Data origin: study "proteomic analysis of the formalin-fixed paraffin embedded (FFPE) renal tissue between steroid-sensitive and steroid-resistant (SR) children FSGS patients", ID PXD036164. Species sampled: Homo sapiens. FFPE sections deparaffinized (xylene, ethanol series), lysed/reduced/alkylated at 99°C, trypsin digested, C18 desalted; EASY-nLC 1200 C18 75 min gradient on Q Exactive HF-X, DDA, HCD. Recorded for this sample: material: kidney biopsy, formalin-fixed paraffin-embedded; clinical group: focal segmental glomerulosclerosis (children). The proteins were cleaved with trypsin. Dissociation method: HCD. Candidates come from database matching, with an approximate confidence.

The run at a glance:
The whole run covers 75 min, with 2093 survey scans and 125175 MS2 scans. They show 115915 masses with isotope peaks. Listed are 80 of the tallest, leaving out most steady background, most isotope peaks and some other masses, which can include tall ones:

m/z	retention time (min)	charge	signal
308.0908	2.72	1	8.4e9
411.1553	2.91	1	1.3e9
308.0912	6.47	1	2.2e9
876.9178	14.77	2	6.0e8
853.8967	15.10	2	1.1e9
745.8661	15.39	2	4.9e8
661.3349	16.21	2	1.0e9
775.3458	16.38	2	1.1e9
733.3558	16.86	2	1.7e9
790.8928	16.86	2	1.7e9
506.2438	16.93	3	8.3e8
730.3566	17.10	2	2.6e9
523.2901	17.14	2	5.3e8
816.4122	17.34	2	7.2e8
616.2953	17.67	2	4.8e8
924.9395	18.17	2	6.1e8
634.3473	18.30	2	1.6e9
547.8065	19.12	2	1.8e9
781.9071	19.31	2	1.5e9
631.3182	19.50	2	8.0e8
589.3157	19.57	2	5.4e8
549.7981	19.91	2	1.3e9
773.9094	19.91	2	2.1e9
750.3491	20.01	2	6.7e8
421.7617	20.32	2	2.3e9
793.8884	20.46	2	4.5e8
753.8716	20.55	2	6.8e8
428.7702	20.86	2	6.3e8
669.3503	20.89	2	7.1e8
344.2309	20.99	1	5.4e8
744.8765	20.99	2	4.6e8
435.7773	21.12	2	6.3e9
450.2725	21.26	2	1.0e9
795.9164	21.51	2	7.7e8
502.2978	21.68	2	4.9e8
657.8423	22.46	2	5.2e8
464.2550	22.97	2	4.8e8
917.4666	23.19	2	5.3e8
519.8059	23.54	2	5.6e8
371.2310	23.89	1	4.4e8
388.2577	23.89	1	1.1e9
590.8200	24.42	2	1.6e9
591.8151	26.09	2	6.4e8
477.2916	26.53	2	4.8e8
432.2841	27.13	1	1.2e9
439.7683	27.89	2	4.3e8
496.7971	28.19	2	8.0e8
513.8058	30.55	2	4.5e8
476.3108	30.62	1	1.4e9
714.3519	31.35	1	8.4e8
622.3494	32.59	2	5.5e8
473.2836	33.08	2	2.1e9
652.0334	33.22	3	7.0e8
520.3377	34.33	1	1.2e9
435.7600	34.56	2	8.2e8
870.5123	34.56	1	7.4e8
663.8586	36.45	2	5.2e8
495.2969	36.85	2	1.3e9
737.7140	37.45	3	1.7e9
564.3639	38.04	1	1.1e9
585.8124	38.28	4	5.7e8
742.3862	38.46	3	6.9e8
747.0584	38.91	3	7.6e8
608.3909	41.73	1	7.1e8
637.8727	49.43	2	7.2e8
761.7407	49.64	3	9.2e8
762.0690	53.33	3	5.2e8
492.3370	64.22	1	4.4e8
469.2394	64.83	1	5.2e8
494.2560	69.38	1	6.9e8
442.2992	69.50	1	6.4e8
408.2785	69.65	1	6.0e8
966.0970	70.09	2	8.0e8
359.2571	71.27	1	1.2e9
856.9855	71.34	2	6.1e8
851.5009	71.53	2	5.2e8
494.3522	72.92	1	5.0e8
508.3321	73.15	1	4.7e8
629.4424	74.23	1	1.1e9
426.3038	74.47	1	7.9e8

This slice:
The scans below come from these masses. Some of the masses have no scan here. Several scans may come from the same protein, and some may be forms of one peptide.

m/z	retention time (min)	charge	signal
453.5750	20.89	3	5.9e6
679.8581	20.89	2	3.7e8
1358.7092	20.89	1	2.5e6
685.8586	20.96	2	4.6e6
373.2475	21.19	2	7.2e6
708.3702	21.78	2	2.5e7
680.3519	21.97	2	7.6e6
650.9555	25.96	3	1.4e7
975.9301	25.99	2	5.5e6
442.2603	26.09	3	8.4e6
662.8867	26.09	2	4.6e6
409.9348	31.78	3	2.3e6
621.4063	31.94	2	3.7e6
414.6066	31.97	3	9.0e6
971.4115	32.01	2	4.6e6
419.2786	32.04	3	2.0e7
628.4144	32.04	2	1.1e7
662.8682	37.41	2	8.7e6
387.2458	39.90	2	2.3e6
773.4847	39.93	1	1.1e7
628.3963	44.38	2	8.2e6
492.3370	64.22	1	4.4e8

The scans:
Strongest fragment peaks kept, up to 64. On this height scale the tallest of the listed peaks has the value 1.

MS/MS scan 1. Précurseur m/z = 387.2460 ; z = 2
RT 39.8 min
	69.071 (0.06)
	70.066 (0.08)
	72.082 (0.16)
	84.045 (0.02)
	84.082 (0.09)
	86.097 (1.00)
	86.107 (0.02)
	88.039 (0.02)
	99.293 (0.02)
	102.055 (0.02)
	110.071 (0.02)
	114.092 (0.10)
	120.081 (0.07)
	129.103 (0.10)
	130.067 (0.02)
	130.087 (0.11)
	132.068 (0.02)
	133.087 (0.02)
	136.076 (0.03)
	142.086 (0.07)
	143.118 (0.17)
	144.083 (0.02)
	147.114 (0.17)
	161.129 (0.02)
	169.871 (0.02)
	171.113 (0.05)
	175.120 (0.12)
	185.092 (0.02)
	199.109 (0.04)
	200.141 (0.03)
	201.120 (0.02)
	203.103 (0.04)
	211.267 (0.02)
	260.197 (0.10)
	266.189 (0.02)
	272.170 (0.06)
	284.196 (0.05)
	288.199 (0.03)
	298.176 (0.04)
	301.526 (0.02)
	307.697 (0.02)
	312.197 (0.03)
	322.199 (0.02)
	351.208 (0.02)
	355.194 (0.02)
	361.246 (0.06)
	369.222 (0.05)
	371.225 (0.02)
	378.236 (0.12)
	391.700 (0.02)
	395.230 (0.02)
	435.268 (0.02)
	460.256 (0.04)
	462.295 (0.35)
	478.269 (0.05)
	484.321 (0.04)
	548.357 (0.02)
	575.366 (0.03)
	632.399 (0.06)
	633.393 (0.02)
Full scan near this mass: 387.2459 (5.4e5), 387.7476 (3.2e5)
Assignment: [Formyl]-LGITTIK (90%)
Peak identities:
| m/z | ion |
|---|---|
| 147.114 | y1 |
| 260.197 | y2 |
| 361.246 | y3 |
| 462.295 | y4 |
| 575.366 | y5 |
| 632.399 | y6 |
| 142.086 | b1 |
| 199.109 | b2 |
| 312.197 | b3 |
| 129.103 | y1-H2O |
| 130.087 | y1-NH3 |
| 307.697 | y6-H2O²⁺ |
| 395.230 | b4-H2O |
| 114.092 | a1 |
| 171.113 | a2 |
| 284.196 | a3 |
| 378.236 | precursor-H2O²⁺ |
| 185.092 | TT-H2O internal |
| 203.103 | TT internal |
| 84.082 | K-NH3 immonium |
| 86.097 | L/I immonium |

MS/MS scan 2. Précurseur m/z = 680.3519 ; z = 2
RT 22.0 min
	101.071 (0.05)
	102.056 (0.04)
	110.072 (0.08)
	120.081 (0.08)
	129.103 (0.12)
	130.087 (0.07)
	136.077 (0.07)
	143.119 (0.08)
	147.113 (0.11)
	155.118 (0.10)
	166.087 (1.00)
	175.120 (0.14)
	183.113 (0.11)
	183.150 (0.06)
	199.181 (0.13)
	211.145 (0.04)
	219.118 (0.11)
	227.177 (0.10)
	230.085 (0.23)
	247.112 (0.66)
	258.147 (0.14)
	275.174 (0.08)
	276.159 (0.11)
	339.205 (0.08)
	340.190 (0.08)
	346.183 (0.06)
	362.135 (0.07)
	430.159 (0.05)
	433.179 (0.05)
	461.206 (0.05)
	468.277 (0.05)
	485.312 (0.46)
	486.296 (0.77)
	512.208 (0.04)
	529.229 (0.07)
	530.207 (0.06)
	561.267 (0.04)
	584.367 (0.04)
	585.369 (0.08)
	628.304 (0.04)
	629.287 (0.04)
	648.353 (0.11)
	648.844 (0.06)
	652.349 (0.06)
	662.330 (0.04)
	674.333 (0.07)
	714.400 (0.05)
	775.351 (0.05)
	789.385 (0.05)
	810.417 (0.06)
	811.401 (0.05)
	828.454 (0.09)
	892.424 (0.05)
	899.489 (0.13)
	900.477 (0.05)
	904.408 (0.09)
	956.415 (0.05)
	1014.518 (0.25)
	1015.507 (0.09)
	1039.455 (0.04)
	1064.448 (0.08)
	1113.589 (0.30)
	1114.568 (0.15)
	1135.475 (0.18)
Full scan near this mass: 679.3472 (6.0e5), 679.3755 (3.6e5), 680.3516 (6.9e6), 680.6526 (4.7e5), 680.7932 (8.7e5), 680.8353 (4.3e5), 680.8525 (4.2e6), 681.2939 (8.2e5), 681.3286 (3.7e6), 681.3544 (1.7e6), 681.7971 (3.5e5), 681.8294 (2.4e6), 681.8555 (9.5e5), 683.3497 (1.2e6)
Assignment: VM[Oxidation]VDANEVPIQ[Deamidated]K (85%); VM[Oxidation]VDAN[Deamidated]EVPIQK (5%)
The peaks do not settle the modification site.
Peak identities (best match):
| m/z | ion |
|---|---|
| 147.113 | y1 |
| 276.159 | y2 |
| 486.296 | y4 |
| 585.369 | y5 |
| 714.400 | y6 |
| 828.454 | y7 |
| 899.489 | y8 |
| 1014.518 | y9 |
| 1113.589 | y10 |
| 247.112 | b2 |
| 346.183 | b3 |
| 461.206 | b4 |
| 129.103 | y1-H2O |
| 130.087 | y1-NH3 |
| 258.147 | y2-H2O |
| 183.113 | b2-CH4SO |
| 219.118 | a2 |
| 648.353 | precursor-CH4SO²⁺ |
| 340.190 | PIQ[Deamidated] internal |
| 430.159 | DANE internal |
| 433.179 | M[Oxidation]VDA internal |
| 102.056 | E immonium |

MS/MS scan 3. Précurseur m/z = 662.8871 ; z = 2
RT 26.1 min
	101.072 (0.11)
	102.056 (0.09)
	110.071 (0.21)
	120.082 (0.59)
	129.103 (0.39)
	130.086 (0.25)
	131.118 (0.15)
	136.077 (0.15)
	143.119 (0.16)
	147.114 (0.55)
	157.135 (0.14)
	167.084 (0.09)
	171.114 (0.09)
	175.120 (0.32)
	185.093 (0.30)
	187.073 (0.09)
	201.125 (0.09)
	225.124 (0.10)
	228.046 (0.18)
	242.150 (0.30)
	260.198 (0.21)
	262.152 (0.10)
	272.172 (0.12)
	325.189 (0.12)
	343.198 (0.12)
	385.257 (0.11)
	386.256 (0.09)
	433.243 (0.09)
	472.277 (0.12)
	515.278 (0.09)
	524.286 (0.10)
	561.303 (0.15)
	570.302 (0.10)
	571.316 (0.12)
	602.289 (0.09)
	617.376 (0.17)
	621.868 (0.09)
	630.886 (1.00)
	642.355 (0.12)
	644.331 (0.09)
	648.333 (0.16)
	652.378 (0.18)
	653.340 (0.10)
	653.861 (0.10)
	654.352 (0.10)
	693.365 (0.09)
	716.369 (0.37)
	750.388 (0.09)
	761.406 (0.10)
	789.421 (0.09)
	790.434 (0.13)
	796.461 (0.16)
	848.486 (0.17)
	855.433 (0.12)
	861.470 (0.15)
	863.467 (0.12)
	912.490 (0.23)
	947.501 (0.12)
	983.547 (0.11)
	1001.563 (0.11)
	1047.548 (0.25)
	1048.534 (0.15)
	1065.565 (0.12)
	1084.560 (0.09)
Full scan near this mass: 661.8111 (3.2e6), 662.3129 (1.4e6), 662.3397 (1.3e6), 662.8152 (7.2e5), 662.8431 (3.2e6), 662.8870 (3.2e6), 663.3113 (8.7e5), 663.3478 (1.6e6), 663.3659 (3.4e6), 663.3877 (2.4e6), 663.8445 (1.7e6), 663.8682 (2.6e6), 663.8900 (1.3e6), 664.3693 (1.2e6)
Relative to scan 1, the neutral mass is about 551.28 Da heavier. Recurring here: that scan's y1 and y2. Shifted by that mass: scan 1's b1 to 693.365 (b5 here), b2 to 750.388 (b6 here), b3 to 863.467 (b7 here).
Assignment: M[Oxidation]FEK[Dimethyl]LGITTIK (85%)
Peak identities:
| m/z | ion |
|---|---|
| 147.114 | y1 |
| 260.198 | y2 |
| 693.365 | b5 |
| 750.388 | b6 |
| 863.467 | b7 |
| 1065.565 | b9 |
| 129.103 | y1-H2O |
| 130.086 | y1-NH3 |
| 947.501 | b8-NH3 |
| 1001.563 | b9-CH4SO |
| 1047.548 | b9-H2O |
| 1048.534 | b9-NH3 |
| 524.286 | b9-H2O²⁺ |
| 630.886 | precursor-CH4SO²⁺ |
| 433.243 | FEK[Dimethyl] internal |
| 102.056 | E immonium |
| 120.082 | F immonium |

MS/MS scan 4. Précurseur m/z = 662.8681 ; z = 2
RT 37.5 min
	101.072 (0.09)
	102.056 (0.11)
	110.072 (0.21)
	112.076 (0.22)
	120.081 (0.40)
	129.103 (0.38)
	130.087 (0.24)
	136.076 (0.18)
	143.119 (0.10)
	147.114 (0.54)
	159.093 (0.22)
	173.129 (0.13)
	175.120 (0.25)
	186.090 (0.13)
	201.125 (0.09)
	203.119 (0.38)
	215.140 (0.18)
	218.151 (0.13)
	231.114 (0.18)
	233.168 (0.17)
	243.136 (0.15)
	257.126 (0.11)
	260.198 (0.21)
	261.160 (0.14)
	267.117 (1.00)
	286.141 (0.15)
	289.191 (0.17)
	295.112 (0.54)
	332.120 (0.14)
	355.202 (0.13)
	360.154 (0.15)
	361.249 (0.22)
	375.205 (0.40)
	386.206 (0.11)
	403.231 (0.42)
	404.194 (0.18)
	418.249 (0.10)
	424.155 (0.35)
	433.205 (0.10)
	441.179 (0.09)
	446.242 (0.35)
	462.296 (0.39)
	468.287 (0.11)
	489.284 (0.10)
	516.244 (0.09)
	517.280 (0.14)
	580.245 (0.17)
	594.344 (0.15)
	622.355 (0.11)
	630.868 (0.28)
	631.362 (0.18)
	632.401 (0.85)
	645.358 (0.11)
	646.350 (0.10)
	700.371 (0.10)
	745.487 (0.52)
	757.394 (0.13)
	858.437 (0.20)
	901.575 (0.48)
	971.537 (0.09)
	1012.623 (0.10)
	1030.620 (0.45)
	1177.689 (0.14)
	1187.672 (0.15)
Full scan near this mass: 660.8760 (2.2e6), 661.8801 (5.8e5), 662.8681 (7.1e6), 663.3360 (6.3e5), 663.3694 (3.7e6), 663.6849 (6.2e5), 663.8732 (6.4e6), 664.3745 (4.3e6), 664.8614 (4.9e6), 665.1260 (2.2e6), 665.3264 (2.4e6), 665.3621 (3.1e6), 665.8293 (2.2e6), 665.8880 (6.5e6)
Against scan 1, the neutral mass is about 551.24 Da heavier. Recurring here: scan 1's y1, y2, y3, y4 and y6.
Assignment: M[Oxidation]FEK[Formyl]LGITTIK (90%)
Peak identities:
| m/z | ion |
|---|---|
| 147.114 | y1 |
| 260.198 | y2 |
| 361.249 | y3 |
| 462.296 | y4 |
| 632.401 | y6 |
| 745.487 | y7 |
| 901.575 | y8 |
| 1030.620 | y9 |
| 1177.689 | y10 |
| 295.112 | b2 |
| 424.155 | b3 |
| 580.245 | b4 |
| 129.103 | y1-H2O |
| 130.087 | y1-NH3 |
| 231.114 | b2-CH4SO |
| 360.154 | b3-CH4SO |
| 267.117 | a2 |
| 630.868 | precursor-CH4SO²⁺ |
| 215.140 | IT internal |
| 286.141 | EK[Formyl] internal |
| 102.056 | E immonium |
| 120.081 | F immonium |

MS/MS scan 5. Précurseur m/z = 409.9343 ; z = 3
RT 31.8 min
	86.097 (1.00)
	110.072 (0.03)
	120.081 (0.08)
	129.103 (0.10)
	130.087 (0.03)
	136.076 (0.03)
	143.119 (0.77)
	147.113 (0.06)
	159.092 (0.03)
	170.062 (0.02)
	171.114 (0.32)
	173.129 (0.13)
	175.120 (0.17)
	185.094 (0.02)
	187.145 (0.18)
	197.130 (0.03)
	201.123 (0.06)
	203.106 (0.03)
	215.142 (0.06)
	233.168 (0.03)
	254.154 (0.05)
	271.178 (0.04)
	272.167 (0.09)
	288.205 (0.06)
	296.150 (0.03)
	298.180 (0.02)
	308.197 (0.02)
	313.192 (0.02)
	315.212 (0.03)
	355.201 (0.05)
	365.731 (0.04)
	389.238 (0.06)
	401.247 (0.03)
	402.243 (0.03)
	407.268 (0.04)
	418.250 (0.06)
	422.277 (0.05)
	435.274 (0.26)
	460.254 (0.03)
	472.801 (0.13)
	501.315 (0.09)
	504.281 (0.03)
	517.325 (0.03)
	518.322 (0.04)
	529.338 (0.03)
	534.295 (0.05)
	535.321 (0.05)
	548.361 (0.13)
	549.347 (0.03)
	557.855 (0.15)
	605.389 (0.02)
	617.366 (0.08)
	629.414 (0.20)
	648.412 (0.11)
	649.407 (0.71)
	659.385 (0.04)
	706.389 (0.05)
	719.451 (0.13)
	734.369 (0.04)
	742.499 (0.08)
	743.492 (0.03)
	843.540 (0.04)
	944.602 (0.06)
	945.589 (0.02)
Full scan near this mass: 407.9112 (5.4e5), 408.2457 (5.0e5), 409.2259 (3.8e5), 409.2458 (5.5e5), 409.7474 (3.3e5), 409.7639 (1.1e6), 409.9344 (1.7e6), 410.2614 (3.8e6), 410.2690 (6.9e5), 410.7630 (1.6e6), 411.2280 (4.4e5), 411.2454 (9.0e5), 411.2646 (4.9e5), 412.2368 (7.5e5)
Assignment: LGITTIKVNIR (99%)
Peak identities:
| m/z | ion |
|---|---|
| 175.120 | y1 |
| 288.205 | y2 |
| 501.315 | y4 |
| 629.414 | y5 |
| 315.212 | y5²⁺ |
| 742.499 | y6 |
| 843.540 | y7 |
| 422.277 | y7²⁺ |
| 944.602 | y8 |
| 472.801 | y8²⁺ |
| 529.338 | y9²⁺ |
| 557.855 | y10²⁺ |
| 171.114 | b2 |
| 271.178 | y2-NH3 |
| 143.119 | a2 |
| 185.094 | TT-H2O internal |
| 187.145 | IT-CO internal |
| 197.130 | IT-H2O internal |
| 203.106 | TT internal |
| 215.142 | IT internal |
| 86.097 | L/I immonium |

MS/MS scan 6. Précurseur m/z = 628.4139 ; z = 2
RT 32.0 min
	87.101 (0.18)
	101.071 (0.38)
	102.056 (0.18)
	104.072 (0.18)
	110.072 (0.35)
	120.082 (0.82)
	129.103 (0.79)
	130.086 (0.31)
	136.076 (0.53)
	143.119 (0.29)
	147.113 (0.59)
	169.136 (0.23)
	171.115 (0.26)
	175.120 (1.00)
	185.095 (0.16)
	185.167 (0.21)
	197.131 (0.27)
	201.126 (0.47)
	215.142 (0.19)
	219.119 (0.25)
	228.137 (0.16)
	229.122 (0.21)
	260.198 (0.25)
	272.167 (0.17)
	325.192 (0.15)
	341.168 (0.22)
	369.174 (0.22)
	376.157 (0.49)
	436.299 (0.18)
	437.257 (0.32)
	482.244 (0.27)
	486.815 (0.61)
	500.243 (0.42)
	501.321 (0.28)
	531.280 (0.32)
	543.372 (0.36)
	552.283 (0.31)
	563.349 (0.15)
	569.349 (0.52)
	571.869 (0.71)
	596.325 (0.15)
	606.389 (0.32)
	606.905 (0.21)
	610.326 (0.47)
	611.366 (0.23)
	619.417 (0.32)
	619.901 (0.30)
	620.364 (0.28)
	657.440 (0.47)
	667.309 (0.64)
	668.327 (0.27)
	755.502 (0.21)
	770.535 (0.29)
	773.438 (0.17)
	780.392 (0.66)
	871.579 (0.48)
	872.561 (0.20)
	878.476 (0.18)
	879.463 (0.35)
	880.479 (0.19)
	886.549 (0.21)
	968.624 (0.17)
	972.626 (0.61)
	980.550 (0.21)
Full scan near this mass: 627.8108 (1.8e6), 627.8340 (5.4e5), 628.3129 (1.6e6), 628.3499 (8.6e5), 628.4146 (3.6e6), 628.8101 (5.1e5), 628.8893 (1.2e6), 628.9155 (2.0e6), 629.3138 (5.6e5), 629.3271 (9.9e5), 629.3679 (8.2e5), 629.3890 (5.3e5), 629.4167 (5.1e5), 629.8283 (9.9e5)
Relative to scan 5, the neutral mass is about 28.03 Da heavier. Recurring here: that scan's b2, y1 and y4. Moved by the same mass, divided by the ion's charge: scan 5's y5 to 657.440, y6 to 770.535, y7 to 871.579, y7²⁺ to 436.299, y8 to 972.626.
Assignment: LGITTIK[Dimethyl]VNIR (90%)
Peak identities:
| m/z | ion |
|---|---|
| 175.120 | y1 |
| 501.321 | y4 |
| 657.440 | y5 |
| 770.535 | y6 |
| 871.579 | y7 |
| 436.299 | y7²⁺ |
| 972.626 | y8 |
| 486.815 | y8²⁺ |
| 571.869 | y10²⁺ |
| 171.115 | b2 |
| 755.502 | b7 |
| 968.624 | b9 |
| 563.349 | y10-NH3²⁺ |
| 143.119 | a2 |
| 619.417 | precursor-H2O²⁺ |
| 619.901 | precursor-NH3²⁺ |

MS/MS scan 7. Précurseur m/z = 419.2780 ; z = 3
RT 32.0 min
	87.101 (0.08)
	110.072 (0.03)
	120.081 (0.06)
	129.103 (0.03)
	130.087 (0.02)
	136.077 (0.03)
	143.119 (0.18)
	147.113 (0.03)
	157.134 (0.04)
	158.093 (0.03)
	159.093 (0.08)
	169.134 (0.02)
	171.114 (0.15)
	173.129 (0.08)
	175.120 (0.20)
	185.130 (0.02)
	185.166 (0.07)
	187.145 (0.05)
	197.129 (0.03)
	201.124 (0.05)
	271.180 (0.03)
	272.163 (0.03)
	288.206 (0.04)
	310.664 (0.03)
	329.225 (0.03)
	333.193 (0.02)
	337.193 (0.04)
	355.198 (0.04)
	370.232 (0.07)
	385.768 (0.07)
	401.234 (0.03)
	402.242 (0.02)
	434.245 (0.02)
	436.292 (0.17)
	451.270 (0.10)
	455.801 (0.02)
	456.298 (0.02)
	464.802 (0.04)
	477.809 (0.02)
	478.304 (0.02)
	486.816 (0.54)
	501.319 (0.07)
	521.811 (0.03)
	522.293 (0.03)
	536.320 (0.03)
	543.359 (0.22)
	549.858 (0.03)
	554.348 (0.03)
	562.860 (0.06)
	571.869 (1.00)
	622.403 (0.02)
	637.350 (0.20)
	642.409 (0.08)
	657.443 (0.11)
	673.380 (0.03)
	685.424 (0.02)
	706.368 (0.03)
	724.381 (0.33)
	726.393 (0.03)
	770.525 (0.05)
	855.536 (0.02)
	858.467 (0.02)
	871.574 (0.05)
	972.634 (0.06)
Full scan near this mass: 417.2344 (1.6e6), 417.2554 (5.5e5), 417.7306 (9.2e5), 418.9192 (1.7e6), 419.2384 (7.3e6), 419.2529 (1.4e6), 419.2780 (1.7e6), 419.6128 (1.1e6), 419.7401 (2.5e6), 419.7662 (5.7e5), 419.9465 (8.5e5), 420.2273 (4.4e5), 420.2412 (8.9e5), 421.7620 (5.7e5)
The same neutral mass as scan 6, in a different charge state and at about the same time. Recurring here: scan 6's y4, y5, y6, y7, y7²⁺, y8, y8²⁺ and y10²⁺.
Assignment: LGITTIK[Dimethyl]VNIR (90%)
Peak identities:
| m/z | ion |
|---|---|
| 175.120 | y1 |
| 288.206 | y2 |
| 501.319 | y4 |
| 657.443 | y5 |
| 329.225 | y5²⁺ |
| 770.525 | y6 |
| 385.768 | y6²⁺ |
| 871.574 | y7 |
| 436.292 | y7²⁺ |
| 972.634 | y8 |
| 486.816 | y8²⁺ |
| 543.359 | y9²⁺ |
| 571.869 | y10²⁺ |
| 171.114 | b2 |
| 158.093 | y1-NH3 |
| 271.180 | y2-NH3 |
| 477.809 | y8-H2O²⁺ |
| 478.304 | y8-NH3²⁺ |
| 562.860 | y10-H2O²⁺ |
| 143.119 | a2 |
| 272.163 | GIT internal |

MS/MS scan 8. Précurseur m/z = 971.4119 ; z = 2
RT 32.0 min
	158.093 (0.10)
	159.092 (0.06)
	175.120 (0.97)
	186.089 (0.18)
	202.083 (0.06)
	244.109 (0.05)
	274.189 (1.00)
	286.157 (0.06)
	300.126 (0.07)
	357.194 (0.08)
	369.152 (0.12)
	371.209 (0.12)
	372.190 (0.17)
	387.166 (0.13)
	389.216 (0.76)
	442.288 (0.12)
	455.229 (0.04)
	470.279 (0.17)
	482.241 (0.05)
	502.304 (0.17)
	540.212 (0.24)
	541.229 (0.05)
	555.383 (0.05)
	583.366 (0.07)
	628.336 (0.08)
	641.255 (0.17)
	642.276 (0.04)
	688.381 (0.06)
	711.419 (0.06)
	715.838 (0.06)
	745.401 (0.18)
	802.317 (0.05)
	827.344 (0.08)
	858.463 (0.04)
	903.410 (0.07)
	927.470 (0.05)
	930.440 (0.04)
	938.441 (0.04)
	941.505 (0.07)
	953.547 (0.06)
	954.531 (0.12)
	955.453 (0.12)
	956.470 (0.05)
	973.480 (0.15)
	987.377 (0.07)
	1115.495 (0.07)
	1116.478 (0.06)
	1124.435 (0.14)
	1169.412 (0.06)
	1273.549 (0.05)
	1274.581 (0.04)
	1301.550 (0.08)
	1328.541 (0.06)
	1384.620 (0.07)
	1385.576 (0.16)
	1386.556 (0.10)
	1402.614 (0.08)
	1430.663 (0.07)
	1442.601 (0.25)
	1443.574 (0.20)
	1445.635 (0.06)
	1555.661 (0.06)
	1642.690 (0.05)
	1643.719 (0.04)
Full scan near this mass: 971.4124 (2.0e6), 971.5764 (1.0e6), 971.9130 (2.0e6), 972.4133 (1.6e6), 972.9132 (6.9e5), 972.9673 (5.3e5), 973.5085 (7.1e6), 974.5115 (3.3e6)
Assignment: NANSLGGGFHC[Carbamidomethyl]WTC[Trioxidation]DVR (90%)
Peak identities:
| m/z | ion |
|---|---|
| 175.120 | y1 |
| 274.189 | y2 |
| 389.216 | y3 |
| 540.212 | y4 |
| 641.255 | y5 |
| 827.344 | y6 |
| 987.377 | y7 |
| 1124.435 | y8 |
| 1328.541 | y10 |
| 1555.661 | y13 |
| 1642.690 | y14 |
| 186.089 | b2 |
| 387.166 | b4 |
| 955.453 | b10 |
| 1115.495 | b11 |
| 1301.550 | b12 |
| 1402.614 | b13 |
| 371.209 | y3-H2O |
| 372.190 | y3-NH3 |
| 369.152 | b4-H2O |
| 482.241 | b5-H2O |
| 642.276 | b12-H2O²⁺ |
| 1384.620 | b13-H2O |
| 1385.576 | b13-NH3 |
| 158.093 | a2 |
| 202.083 | NS internal |
| 159.092 | W immonium |

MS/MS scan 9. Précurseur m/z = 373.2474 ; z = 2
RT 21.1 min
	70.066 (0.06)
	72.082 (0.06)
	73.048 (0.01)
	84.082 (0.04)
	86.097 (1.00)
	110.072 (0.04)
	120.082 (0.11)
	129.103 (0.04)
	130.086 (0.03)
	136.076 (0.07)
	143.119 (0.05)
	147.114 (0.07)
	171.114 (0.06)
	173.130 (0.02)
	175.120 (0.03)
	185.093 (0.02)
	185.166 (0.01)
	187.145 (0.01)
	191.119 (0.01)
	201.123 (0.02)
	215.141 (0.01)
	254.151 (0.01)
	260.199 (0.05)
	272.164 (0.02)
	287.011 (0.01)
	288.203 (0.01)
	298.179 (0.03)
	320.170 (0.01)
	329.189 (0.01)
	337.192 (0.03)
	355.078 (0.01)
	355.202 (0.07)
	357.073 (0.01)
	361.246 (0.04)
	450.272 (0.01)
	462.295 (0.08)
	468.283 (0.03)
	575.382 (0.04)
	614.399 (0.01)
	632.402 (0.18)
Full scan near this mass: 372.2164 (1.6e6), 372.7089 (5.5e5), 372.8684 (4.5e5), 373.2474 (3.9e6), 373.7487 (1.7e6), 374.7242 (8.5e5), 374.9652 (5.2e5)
Against scan 1, the neutral mass is about 28.00 Da lighter. Recurring here: that scan's y1, y2, y3, y4 and y6. Moved by the same mass: scan 1's b2 to 171.114.
Assignment: LGITTIK (99%)
Peak identities:
| m/z | ion |
|---|---|
| 147.114 | y1 |
| 260.199 | y2 |
| 361.246 | y3 |
| 462.295 | y4 |
| 575.382 | y5 |
| 632.402 | y6 |
| 171.114 | b2 |
| 129.103 | y1-H2O |
| 130.086 | y1-NH3 |
| 468.283 | b5-H2O |
| 143.119 | a2 |
| 187.145 | IT-CO internal |
| 215.141 | IT internal |
| 254.151 | GIT-H2O internal |
| 272.164 | GIT internal |
| 84.082 | K-NH3 immonium |
| 86.097 | L/I immonium |

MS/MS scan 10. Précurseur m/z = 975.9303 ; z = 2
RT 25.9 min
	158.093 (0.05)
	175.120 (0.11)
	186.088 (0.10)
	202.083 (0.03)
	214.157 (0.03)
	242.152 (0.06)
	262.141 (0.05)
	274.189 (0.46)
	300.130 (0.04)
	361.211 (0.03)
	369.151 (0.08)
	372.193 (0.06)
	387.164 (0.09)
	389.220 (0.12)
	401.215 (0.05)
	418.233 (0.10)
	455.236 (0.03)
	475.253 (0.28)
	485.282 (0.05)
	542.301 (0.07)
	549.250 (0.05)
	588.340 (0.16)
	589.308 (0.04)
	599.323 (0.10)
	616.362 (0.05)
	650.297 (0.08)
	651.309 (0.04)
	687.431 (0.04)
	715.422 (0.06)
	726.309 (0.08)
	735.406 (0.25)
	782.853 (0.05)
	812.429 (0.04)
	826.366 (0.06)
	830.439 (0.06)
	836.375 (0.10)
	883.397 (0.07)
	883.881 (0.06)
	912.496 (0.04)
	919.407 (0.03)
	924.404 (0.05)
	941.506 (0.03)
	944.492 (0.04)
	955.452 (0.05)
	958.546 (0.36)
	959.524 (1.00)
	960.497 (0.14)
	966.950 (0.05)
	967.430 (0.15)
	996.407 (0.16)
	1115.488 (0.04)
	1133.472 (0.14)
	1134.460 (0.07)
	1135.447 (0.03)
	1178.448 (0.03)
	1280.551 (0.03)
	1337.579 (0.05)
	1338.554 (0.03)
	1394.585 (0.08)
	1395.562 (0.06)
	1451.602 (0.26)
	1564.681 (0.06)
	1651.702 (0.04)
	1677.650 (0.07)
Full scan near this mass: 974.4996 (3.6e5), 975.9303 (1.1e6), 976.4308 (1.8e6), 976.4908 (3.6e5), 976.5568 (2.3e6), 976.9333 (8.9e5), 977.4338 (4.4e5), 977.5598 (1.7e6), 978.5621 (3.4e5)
Against scan 8, this peptide measures about 9.04 Da heavier. Shared peaks include that scan's b2, b4, b10, b11, y1, y2 and y3. Moved by the same mass: that scan's y4 to 549.250, y5 to 650.297, y6 to 836.375, y7 to 996.407, y8 to 1133.472.
Assignment: NANSLGGGFHC[Carbamidomethyl]WTC[Carbamidomethyl]DVR (99%)
Peak identities:
| m/z | ion |
|---|---|
| 175.120 | y1 |
| 274.189 | y2 |
| 389.220 | y3 |
| 549.250 | y4 |
| 650.297 | y5 |
| 836.375 | y6 |
| 996.407 | y7 |
| 1133.472 | y8 |
| 1280.551 | y9 |
| 1337.579 | y10 |
| 1394.585 | y11 |
| 1451.602 | y12 |
| 726.309 | y12²⁺ |
| 1564.681 | y13 |
| 782.853 | y13²⁺ |
| 1651.702 | y14 |
| 826.366 | y14²⁺ |
| 883.397 | y15²⁺ |
| 186.088 | b2 |
| 300.130 | b3 |
| 387.164 | b4 |
| 955.452 | b10 |
| 1115.488 | b11 |
| 1677.650 | b15 |
| 372.193 | y3-NH3 |
| 369.151 | b4-H2O |
| 158.093 | a2 |
| 967.430 | precursor-NH3²⁺ |

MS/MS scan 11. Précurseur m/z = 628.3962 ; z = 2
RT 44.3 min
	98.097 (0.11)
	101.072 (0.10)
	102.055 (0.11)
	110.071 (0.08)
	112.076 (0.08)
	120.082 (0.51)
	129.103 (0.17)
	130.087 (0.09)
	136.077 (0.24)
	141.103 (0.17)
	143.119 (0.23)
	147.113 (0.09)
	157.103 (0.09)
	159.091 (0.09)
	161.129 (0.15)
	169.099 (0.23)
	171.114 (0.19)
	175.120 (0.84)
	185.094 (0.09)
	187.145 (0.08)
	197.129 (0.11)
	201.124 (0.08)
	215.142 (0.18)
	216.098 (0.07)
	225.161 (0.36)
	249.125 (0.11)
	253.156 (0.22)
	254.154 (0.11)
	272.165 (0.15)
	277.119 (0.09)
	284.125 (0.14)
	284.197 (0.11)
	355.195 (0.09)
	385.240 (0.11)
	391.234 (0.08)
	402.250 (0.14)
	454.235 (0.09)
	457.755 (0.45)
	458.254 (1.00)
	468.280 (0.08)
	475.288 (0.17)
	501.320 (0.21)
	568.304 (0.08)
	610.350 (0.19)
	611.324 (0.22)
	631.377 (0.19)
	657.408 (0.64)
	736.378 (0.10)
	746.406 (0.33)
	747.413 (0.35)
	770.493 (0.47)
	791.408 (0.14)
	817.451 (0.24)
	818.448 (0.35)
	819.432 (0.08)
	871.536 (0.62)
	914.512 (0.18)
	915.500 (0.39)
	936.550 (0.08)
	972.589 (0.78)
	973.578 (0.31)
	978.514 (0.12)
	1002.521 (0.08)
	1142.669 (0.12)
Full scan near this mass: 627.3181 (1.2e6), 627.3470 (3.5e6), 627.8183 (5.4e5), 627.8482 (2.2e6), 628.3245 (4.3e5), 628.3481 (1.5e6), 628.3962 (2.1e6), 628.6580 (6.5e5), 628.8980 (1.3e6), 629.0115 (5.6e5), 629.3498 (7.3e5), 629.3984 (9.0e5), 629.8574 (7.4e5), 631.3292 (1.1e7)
Relative to scan 5, this peptide measures about 28.00 Da heavier. Recurring here: that scan's b2, y1 and y4. Shifted by that mass: scan 5's y5 to 657.408, y6 to 770.493, y7 to 871.536, y8 to 972.589.
Assignment: LGITTIK[Formyl]VNIR (90%)
Peak identities:
| m/z | ion |
|---|---|
| 175.120 | y1 |
| 402.250 | y3 |
| 501.320 | y4 |
| 657.408 | y5 |
| 770.493 | y6 |
| 871.536 | y7 |
| 972.589 | y8 |
| 171.114 | b2 |
| 284.197 | b3 |
| 385.240 | b4 |
| 468.280 | b5-H2O |
| 143.119 | a2 |

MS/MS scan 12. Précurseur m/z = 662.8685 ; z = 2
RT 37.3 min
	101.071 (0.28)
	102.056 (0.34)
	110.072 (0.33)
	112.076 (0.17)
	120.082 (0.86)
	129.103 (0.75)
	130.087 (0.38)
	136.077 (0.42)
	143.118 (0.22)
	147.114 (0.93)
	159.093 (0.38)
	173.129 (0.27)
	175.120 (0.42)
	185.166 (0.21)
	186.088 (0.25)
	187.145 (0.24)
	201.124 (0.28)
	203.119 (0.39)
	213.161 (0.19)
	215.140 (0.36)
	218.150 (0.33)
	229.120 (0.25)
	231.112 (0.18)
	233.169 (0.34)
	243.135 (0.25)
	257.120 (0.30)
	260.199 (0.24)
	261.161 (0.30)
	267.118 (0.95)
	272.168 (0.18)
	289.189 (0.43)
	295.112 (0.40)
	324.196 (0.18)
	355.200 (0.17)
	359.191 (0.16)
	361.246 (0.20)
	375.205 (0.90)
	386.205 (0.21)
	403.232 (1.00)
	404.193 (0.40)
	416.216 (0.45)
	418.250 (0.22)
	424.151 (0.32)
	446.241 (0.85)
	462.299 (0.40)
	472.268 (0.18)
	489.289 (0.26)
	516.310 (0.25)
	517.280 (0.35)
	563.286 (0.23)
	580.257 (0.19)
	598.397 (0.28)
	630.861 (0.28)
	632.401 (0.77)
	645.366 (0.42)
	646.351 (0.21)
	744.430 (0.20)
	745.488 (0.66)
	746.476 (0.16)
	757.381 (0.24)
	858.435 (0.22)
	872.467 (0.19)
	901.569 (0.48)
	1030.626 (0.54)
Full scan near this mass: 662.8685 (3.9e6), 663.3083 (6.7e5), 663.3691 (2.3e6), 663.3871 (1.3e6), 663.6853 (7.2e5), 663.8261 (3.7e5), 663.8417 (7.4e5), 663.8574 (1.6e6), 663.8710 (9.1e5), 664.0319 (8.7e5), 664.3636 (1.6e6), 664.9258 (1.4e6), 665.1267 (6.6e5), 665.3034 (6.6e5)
Same precursor as scan 4 and at about the same time. Recurring here: that scan's y1, y2, y3, y4, y6, y7, y8 and y9.
Assignment: M[Oxidation]FEK[Formyl]LGITTIK (90%)
Peak identities:
| m/z | ion |
|---|---|
| 147.114 | y1 |
| 260.199 | y2 |
| 361.246 | y3 |
| 462.299 | y4 |
| 632.401 | y6 |
| 745.488 | y7 |
| 901.569 | y8 |
| 1030.626 | y9 |
| 295.112 | b2 |
| 424.151 | b3 |
| 129.103 | y1-H2O |
| 130.087 | y1-NH3 |
| 231.112 | b2-CH4SO |
| 267.118 | a2 |
| 102.056 | E immonium |
| 120.082 | F immonium |

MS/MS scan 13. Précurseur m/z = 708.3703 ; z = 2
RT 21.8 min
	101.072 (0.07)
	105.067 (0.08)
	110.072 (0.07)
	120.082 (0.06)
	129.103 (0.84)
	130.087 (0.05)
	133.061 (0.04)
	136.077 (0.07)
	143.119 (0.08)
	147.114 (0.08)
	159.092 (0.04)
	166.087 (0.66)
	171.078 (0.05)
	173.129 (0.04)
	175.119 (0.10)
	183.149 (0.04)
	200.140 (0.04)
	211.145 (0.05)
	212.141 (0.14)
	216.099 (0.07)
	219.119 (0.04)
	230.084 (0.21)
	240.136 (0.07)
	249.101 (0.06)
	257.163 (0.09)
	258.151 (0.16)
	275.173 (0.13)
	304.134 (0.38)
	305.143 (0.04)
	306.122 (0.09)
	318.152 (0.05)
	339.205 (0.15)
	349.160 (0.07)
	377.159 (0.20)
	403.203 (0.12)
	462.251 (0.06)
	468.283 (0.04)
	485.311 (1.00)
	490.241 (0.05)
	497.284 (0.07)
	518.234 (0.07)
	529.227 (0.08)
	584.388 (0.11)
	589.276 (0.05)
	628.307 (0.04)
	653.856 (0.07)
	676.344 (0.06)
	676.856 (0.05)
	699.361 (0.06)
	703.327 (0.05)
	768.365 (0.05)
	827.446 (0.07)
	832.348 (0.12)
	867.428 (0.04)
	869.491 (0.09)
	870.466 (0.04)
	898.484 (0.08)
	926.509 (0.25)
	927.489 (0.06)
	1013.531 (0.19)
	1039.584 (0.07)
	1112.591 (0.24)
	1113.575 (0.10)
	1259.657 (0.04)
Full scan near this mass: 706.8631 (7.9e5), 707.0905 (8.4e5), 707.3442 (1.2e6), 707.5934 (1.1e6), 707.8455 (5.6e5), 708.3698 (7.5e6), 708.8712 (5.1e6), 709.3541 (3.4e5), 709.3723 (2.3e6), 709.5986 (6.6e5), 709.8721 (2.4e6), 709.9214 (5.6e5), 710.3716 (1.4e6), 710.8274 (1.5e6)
Assignment: [Carbamidomethyl]-VM[Oxidation]VDANEVPIQK (90%)
Peak identities:
| m/z | ion |
|---|---|
| 147.114 | y1 |
| 275.173 | y2 |
| 485.311 | y4 |
| 584.388 | y5 |
| 827.446 | y7 |
| 898.484 | y8 |
| 1013.531 | y9 |
| 1112.591 | y10 |
| 304.134 | b2 |
| 403.203 | b3 |
| 518.234 | b4 |
| 589.276 | b5 |
| 832.348 | b7 |
| 130.087 | y1-NH3 |
| 257.163 | y2-H2O |
| 468.283 | y4-NH3 |
| 240.136 | b2-CH4SO |
| 339.205 | b3-CH4SO |
| 867.428 | b8-CH4SO |
| 129.103 | a1 |
| 699.361 | precursor-H2O²⁺ |
| 183.149 | PI-CO internal |
| 211.145 | PI internal |
| 101.072 | Q immonium |

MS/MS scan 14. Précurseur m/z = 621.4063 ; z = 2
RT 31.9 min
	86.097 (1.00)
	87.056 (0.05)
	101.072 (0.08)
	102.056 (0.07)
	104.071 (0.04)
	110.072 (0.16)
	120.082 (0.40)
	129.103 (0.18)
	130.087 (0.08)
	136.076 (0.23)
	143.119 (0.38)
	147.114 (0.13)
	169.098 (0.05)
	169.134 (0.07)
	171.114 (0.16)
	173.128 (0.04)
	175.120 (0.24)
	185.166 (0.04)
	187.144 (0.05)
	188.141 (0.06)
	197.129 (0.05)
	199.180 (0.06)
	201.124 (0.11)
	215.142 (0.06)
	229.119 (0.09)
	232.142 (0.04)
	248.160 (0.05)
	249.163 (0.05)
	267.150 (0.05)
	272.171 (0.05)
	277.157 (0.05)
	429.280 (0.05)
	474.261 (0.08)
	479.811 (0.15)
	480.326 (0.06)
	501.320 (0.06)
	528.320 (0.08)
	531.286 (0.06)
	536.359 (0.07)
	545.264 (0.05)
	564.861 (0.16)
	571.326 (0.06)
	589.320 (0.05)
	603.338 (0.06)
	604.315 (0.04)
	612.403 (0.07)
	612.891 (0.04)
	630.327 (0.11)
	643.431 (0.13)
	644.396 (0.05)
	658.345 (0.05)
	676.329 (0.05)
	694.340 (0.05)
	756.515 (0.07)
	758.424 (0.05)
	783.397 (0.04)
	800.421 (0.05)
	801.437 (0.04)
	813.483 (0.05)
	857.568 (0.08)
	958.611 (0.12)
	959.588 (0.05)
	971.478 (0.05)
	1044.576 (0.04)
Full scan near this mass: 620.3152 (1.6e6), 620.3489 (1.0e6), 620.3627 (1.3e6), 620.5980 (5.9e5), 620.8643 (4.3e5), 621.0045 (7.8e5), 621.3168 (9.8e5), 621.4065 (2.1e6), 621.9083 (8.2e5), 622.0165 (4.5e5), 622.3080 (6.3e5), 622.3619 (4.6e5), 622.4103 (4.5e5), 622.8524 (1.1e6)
Compared with scan 5, this peptide measures about 14.02 Da heavier. Recurring here: scan 5's b2, y1 and y4. Moved by the same mass, divided by the ion's charge: scan 5's y5 to 643.431, y6 to 756.515, y7 to 857.568, y7²⁺ to 429.280, y8 to 958.611.
Assignment: LGITTIK[Methyl]VNIR (90%)
Peak identities:
| m/z | ion |
|---|---|
| 175.120 | y1 |
| 501.320 | y4 |
| 643.431 | y5 |
| 756.515 | y6 |
| 857.568 | y7 |
| 429.280 | y7²⁺ |
| 958.611 | y8 |
| 479.811 | y8²⁺ |
| 536.359 | y9²⁺ |
| 564.861 | y10²⁺ |
| 171.114 | b2 |
| 143.119 | a2 |
| 612.403 | precursor-H2O²⁺ |
| 612.891 | precursor-NH3²⁺ |
| 187.144 | IT-CO internal |
| 197.129 | IT-H2O internal |
| 215.142 | IT internal |
| 86.097 | L/I immonium |
| 87.056 | N immonium |

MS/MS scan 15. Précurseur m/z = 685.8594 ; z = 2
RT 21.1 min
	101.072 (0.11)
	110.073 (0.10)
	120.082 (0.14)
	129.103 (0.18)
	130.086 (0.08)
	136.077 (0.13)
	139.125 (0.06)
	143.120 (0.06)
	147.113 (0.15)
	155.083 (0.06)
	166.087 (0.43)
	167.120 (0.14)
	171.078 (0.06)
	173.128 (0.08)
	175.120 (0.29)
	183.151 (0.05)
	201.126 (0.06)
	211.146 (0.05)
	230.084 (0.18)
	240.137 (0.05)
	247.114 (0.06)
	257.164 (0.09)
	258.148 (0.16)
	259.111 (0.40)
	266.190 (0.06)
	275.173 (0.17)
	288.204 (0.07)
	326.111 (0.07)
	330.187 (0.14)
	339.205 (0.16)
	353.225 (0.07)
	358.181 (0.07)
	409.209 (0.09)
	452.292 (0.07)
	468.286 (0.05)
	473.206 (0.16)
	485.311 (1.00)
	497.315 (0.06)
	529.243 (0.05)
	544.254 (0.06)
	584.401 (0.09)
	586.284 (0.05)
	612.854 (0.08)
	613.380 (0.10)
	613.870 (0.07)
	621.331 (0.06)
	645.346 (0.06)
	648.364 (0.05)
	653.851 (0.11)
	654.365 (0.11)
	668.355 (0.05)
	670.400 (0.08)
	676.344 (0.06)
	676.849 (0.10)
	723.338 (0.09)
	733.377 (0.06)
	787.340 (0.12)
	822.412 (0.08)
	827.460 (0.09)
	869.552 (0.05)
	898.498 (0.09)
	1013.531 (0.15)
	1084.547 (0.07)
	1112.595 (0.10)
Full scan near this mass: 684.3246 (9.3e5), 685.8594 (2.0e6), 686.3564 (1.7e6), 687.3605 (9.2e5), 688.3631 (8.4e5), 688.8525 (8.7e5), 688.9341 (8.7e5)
Against scan 13, this peptide measures about 45.02 Da lighter. The peaks in common include that scan's y1, y2, y4, y7, y8, y9 and y10. Shifted by that mass: that scan's b2 to 259.111, b3 to 358.181, b4 to 473.206, b5 to 544.254, b7 to 787.340.
Assignment: [Formyl]-VMVDANEVPIQK (90%)
Peak identities:
| m/z | ion |
|---|---|
| 147.113 | y1 |
| 275.173 | y2 |
| 485.311 | y4 |
| 827.460 | y7 |
| 898.498 | y8 |
| 1013.531 | y9 |
| 1112.595 | y10 |
| 259.111 | b2 |
| 358.181 | b3 |
| 473.206 | b4 |
| 544.254 | b5 |
| 787.340 | b7 |
| 129.103 | y1-H2O |
| 130.086 | y1-NH3 |
| 257.164 | y2-H2O |
| 258.148 | y2-NH3 |
| 468.286 | y4-NH3 |
| 330.187 | a3 |
| 676.849 | precursor-H2O²⁺ |
| 183.151 | PI-CO internal |
| 211.146 | PI internal |
| 339.205 | PIQ internal |
| 101.072 | Q immonium |

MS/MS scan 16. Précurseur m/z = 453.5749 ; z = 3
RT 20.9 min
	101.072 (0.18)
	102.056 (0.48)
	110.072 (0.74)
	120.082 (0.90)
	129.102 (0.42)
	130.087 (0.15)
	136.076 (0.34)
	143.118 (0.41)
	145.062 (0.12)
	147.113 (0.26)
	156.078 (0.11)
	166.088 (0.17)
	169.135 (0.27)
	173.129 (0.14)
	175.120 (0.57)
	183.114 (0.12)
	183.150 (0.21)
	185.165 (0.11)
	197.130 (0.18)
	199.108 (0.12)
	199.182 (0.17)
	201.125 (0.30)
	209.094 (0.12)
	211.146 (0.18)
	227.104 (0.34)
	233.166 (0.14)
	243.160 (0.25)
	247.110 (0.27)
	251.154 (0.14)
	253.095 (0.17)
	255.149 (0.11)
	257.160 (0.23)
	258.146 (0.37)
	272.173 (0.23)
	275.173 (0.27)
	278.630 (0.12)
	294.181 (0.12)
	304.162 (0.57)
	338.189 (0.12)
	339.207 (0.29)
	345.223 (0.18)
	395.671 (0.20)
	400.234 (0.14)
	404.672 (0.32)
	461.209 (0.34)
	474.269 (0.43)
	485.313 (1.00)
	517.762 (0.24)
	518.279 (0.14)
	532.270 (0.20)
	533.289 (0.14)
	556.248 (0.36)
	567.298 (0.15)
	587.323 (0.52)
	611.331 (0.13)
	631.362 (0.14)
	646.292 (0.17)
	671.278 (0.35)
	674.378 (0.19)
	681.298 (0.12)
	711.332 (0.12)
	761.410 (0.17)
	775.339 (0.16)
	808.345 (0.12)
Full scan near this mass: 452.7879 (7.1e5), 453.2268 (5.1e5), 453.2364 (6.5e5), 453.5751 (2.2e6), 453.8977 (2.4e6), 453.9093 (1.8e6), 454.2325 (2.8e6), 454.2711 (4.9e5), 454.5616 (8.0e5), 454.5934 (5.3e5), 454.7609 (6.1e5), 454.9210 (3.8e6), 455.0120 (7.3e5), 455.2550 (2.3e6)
Against scan 13, this peptide measures about 57.02 Da lighter. Recurring here: scan 13's y1, y2 and y4. Moved by the same mass: scan 13's b2 to 247.110, b4 to 461.209, b7 to 775.339.
Assignment: VM[Oxidation]VDANEVPIQK (99%)
Peak identities:
| m/z | ion |
|---|---|
| 147.113 | y1 |
| 275.173 | y2 |
| 485.313 | y4 |
| 243.160 | y4²⁺ |
| 247.110 | b2 |
| 461.209 | b4 |
| 646.292 | b6 |
| 775.339 | b7 |
| 129.102 | y1-H2O |
| 130.087 | y1-NH3 |
| 258.146 | y2-NH3 |
| 183.114 | b2-CH4SO |
| 711.332 | b7-CH4SO |
| 101.072 | Q immonium |
| 102.056 | E immonium |

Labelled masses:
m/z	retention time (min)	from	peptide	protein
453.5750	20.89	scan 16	VM[Oxidation]VDANEVPIQK	GATM
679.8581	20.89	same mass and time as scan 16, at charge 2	VM[Oxidation]VDANEVPIQK	GATM
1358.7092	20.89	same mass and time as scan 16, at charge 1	VM[Oxidation]VDANEVPIQK	GATM
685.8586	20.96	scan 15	[Formyl]-VMVDANEVPIQK	GATM
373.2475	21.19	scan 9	LGITTIK	GATM
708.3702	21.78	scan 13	[Carbamidomethyl]-VM[Oxidation]VDANEVPIQK	GATM
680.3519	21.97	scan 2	VM[Oxidation]VDANEVPIQ[Deamidated]K (site uncertain)	GATM
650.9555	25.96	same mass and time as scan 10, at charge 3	NANSLGGGFHC[Carbamidomethyl]WTC[Carbamidomethyl]DVR	GATM
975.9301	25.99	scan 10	NANSLGGGFHC[Carbamidomethyl]WTC[Carbamidomethyl]DVR	GATM
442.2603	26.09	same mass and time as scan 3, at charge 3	M[Oxidation]FEK[Dimethyl]LGITTIK	GATM
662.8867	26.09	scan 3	M[Oxidation]FEK[Dimethyl]LGITTIK	GATM
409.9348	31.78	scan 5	LGITTIKVNIR	GATM
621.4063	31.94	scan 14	LGITTIK[Methyl]VNIR	GATM
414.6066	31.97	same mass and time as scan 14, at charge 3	LGITTIK[Methyl]VNIR	GATM
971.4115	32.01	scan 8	NANSLGGGFHC[Carbamidomethyl]WTC[Trioxidation]DVR	GATM
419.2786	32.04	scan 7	LGITTIK[Dimethyl]VNIR	GATM
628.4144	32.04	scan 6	LGITTIK[Dimethyl]VNIR	GATM
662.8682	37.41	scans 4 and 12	M[Oxidation]FEK[Formyl]LGITTIK	GATM
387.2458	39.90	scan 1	[Formyl]-LGITTIK	GATM
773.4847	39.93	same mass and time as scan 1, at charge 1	[Formyl]-LGITTIK	GATM
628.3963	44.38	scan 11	LGITTIK[Formyl]VNIR	GATM
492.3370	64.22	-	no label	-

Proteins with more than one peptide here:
- Scans 1, 2, 3, 4, 5, 6, 7, 8, 9, 10, 11, 12, 13, 14, 15 and 16: 5 peptides of Glycine amidinotransferase, mitochondrial (GATM, P50440). These scans cover residues 370-413 of its 423 residues.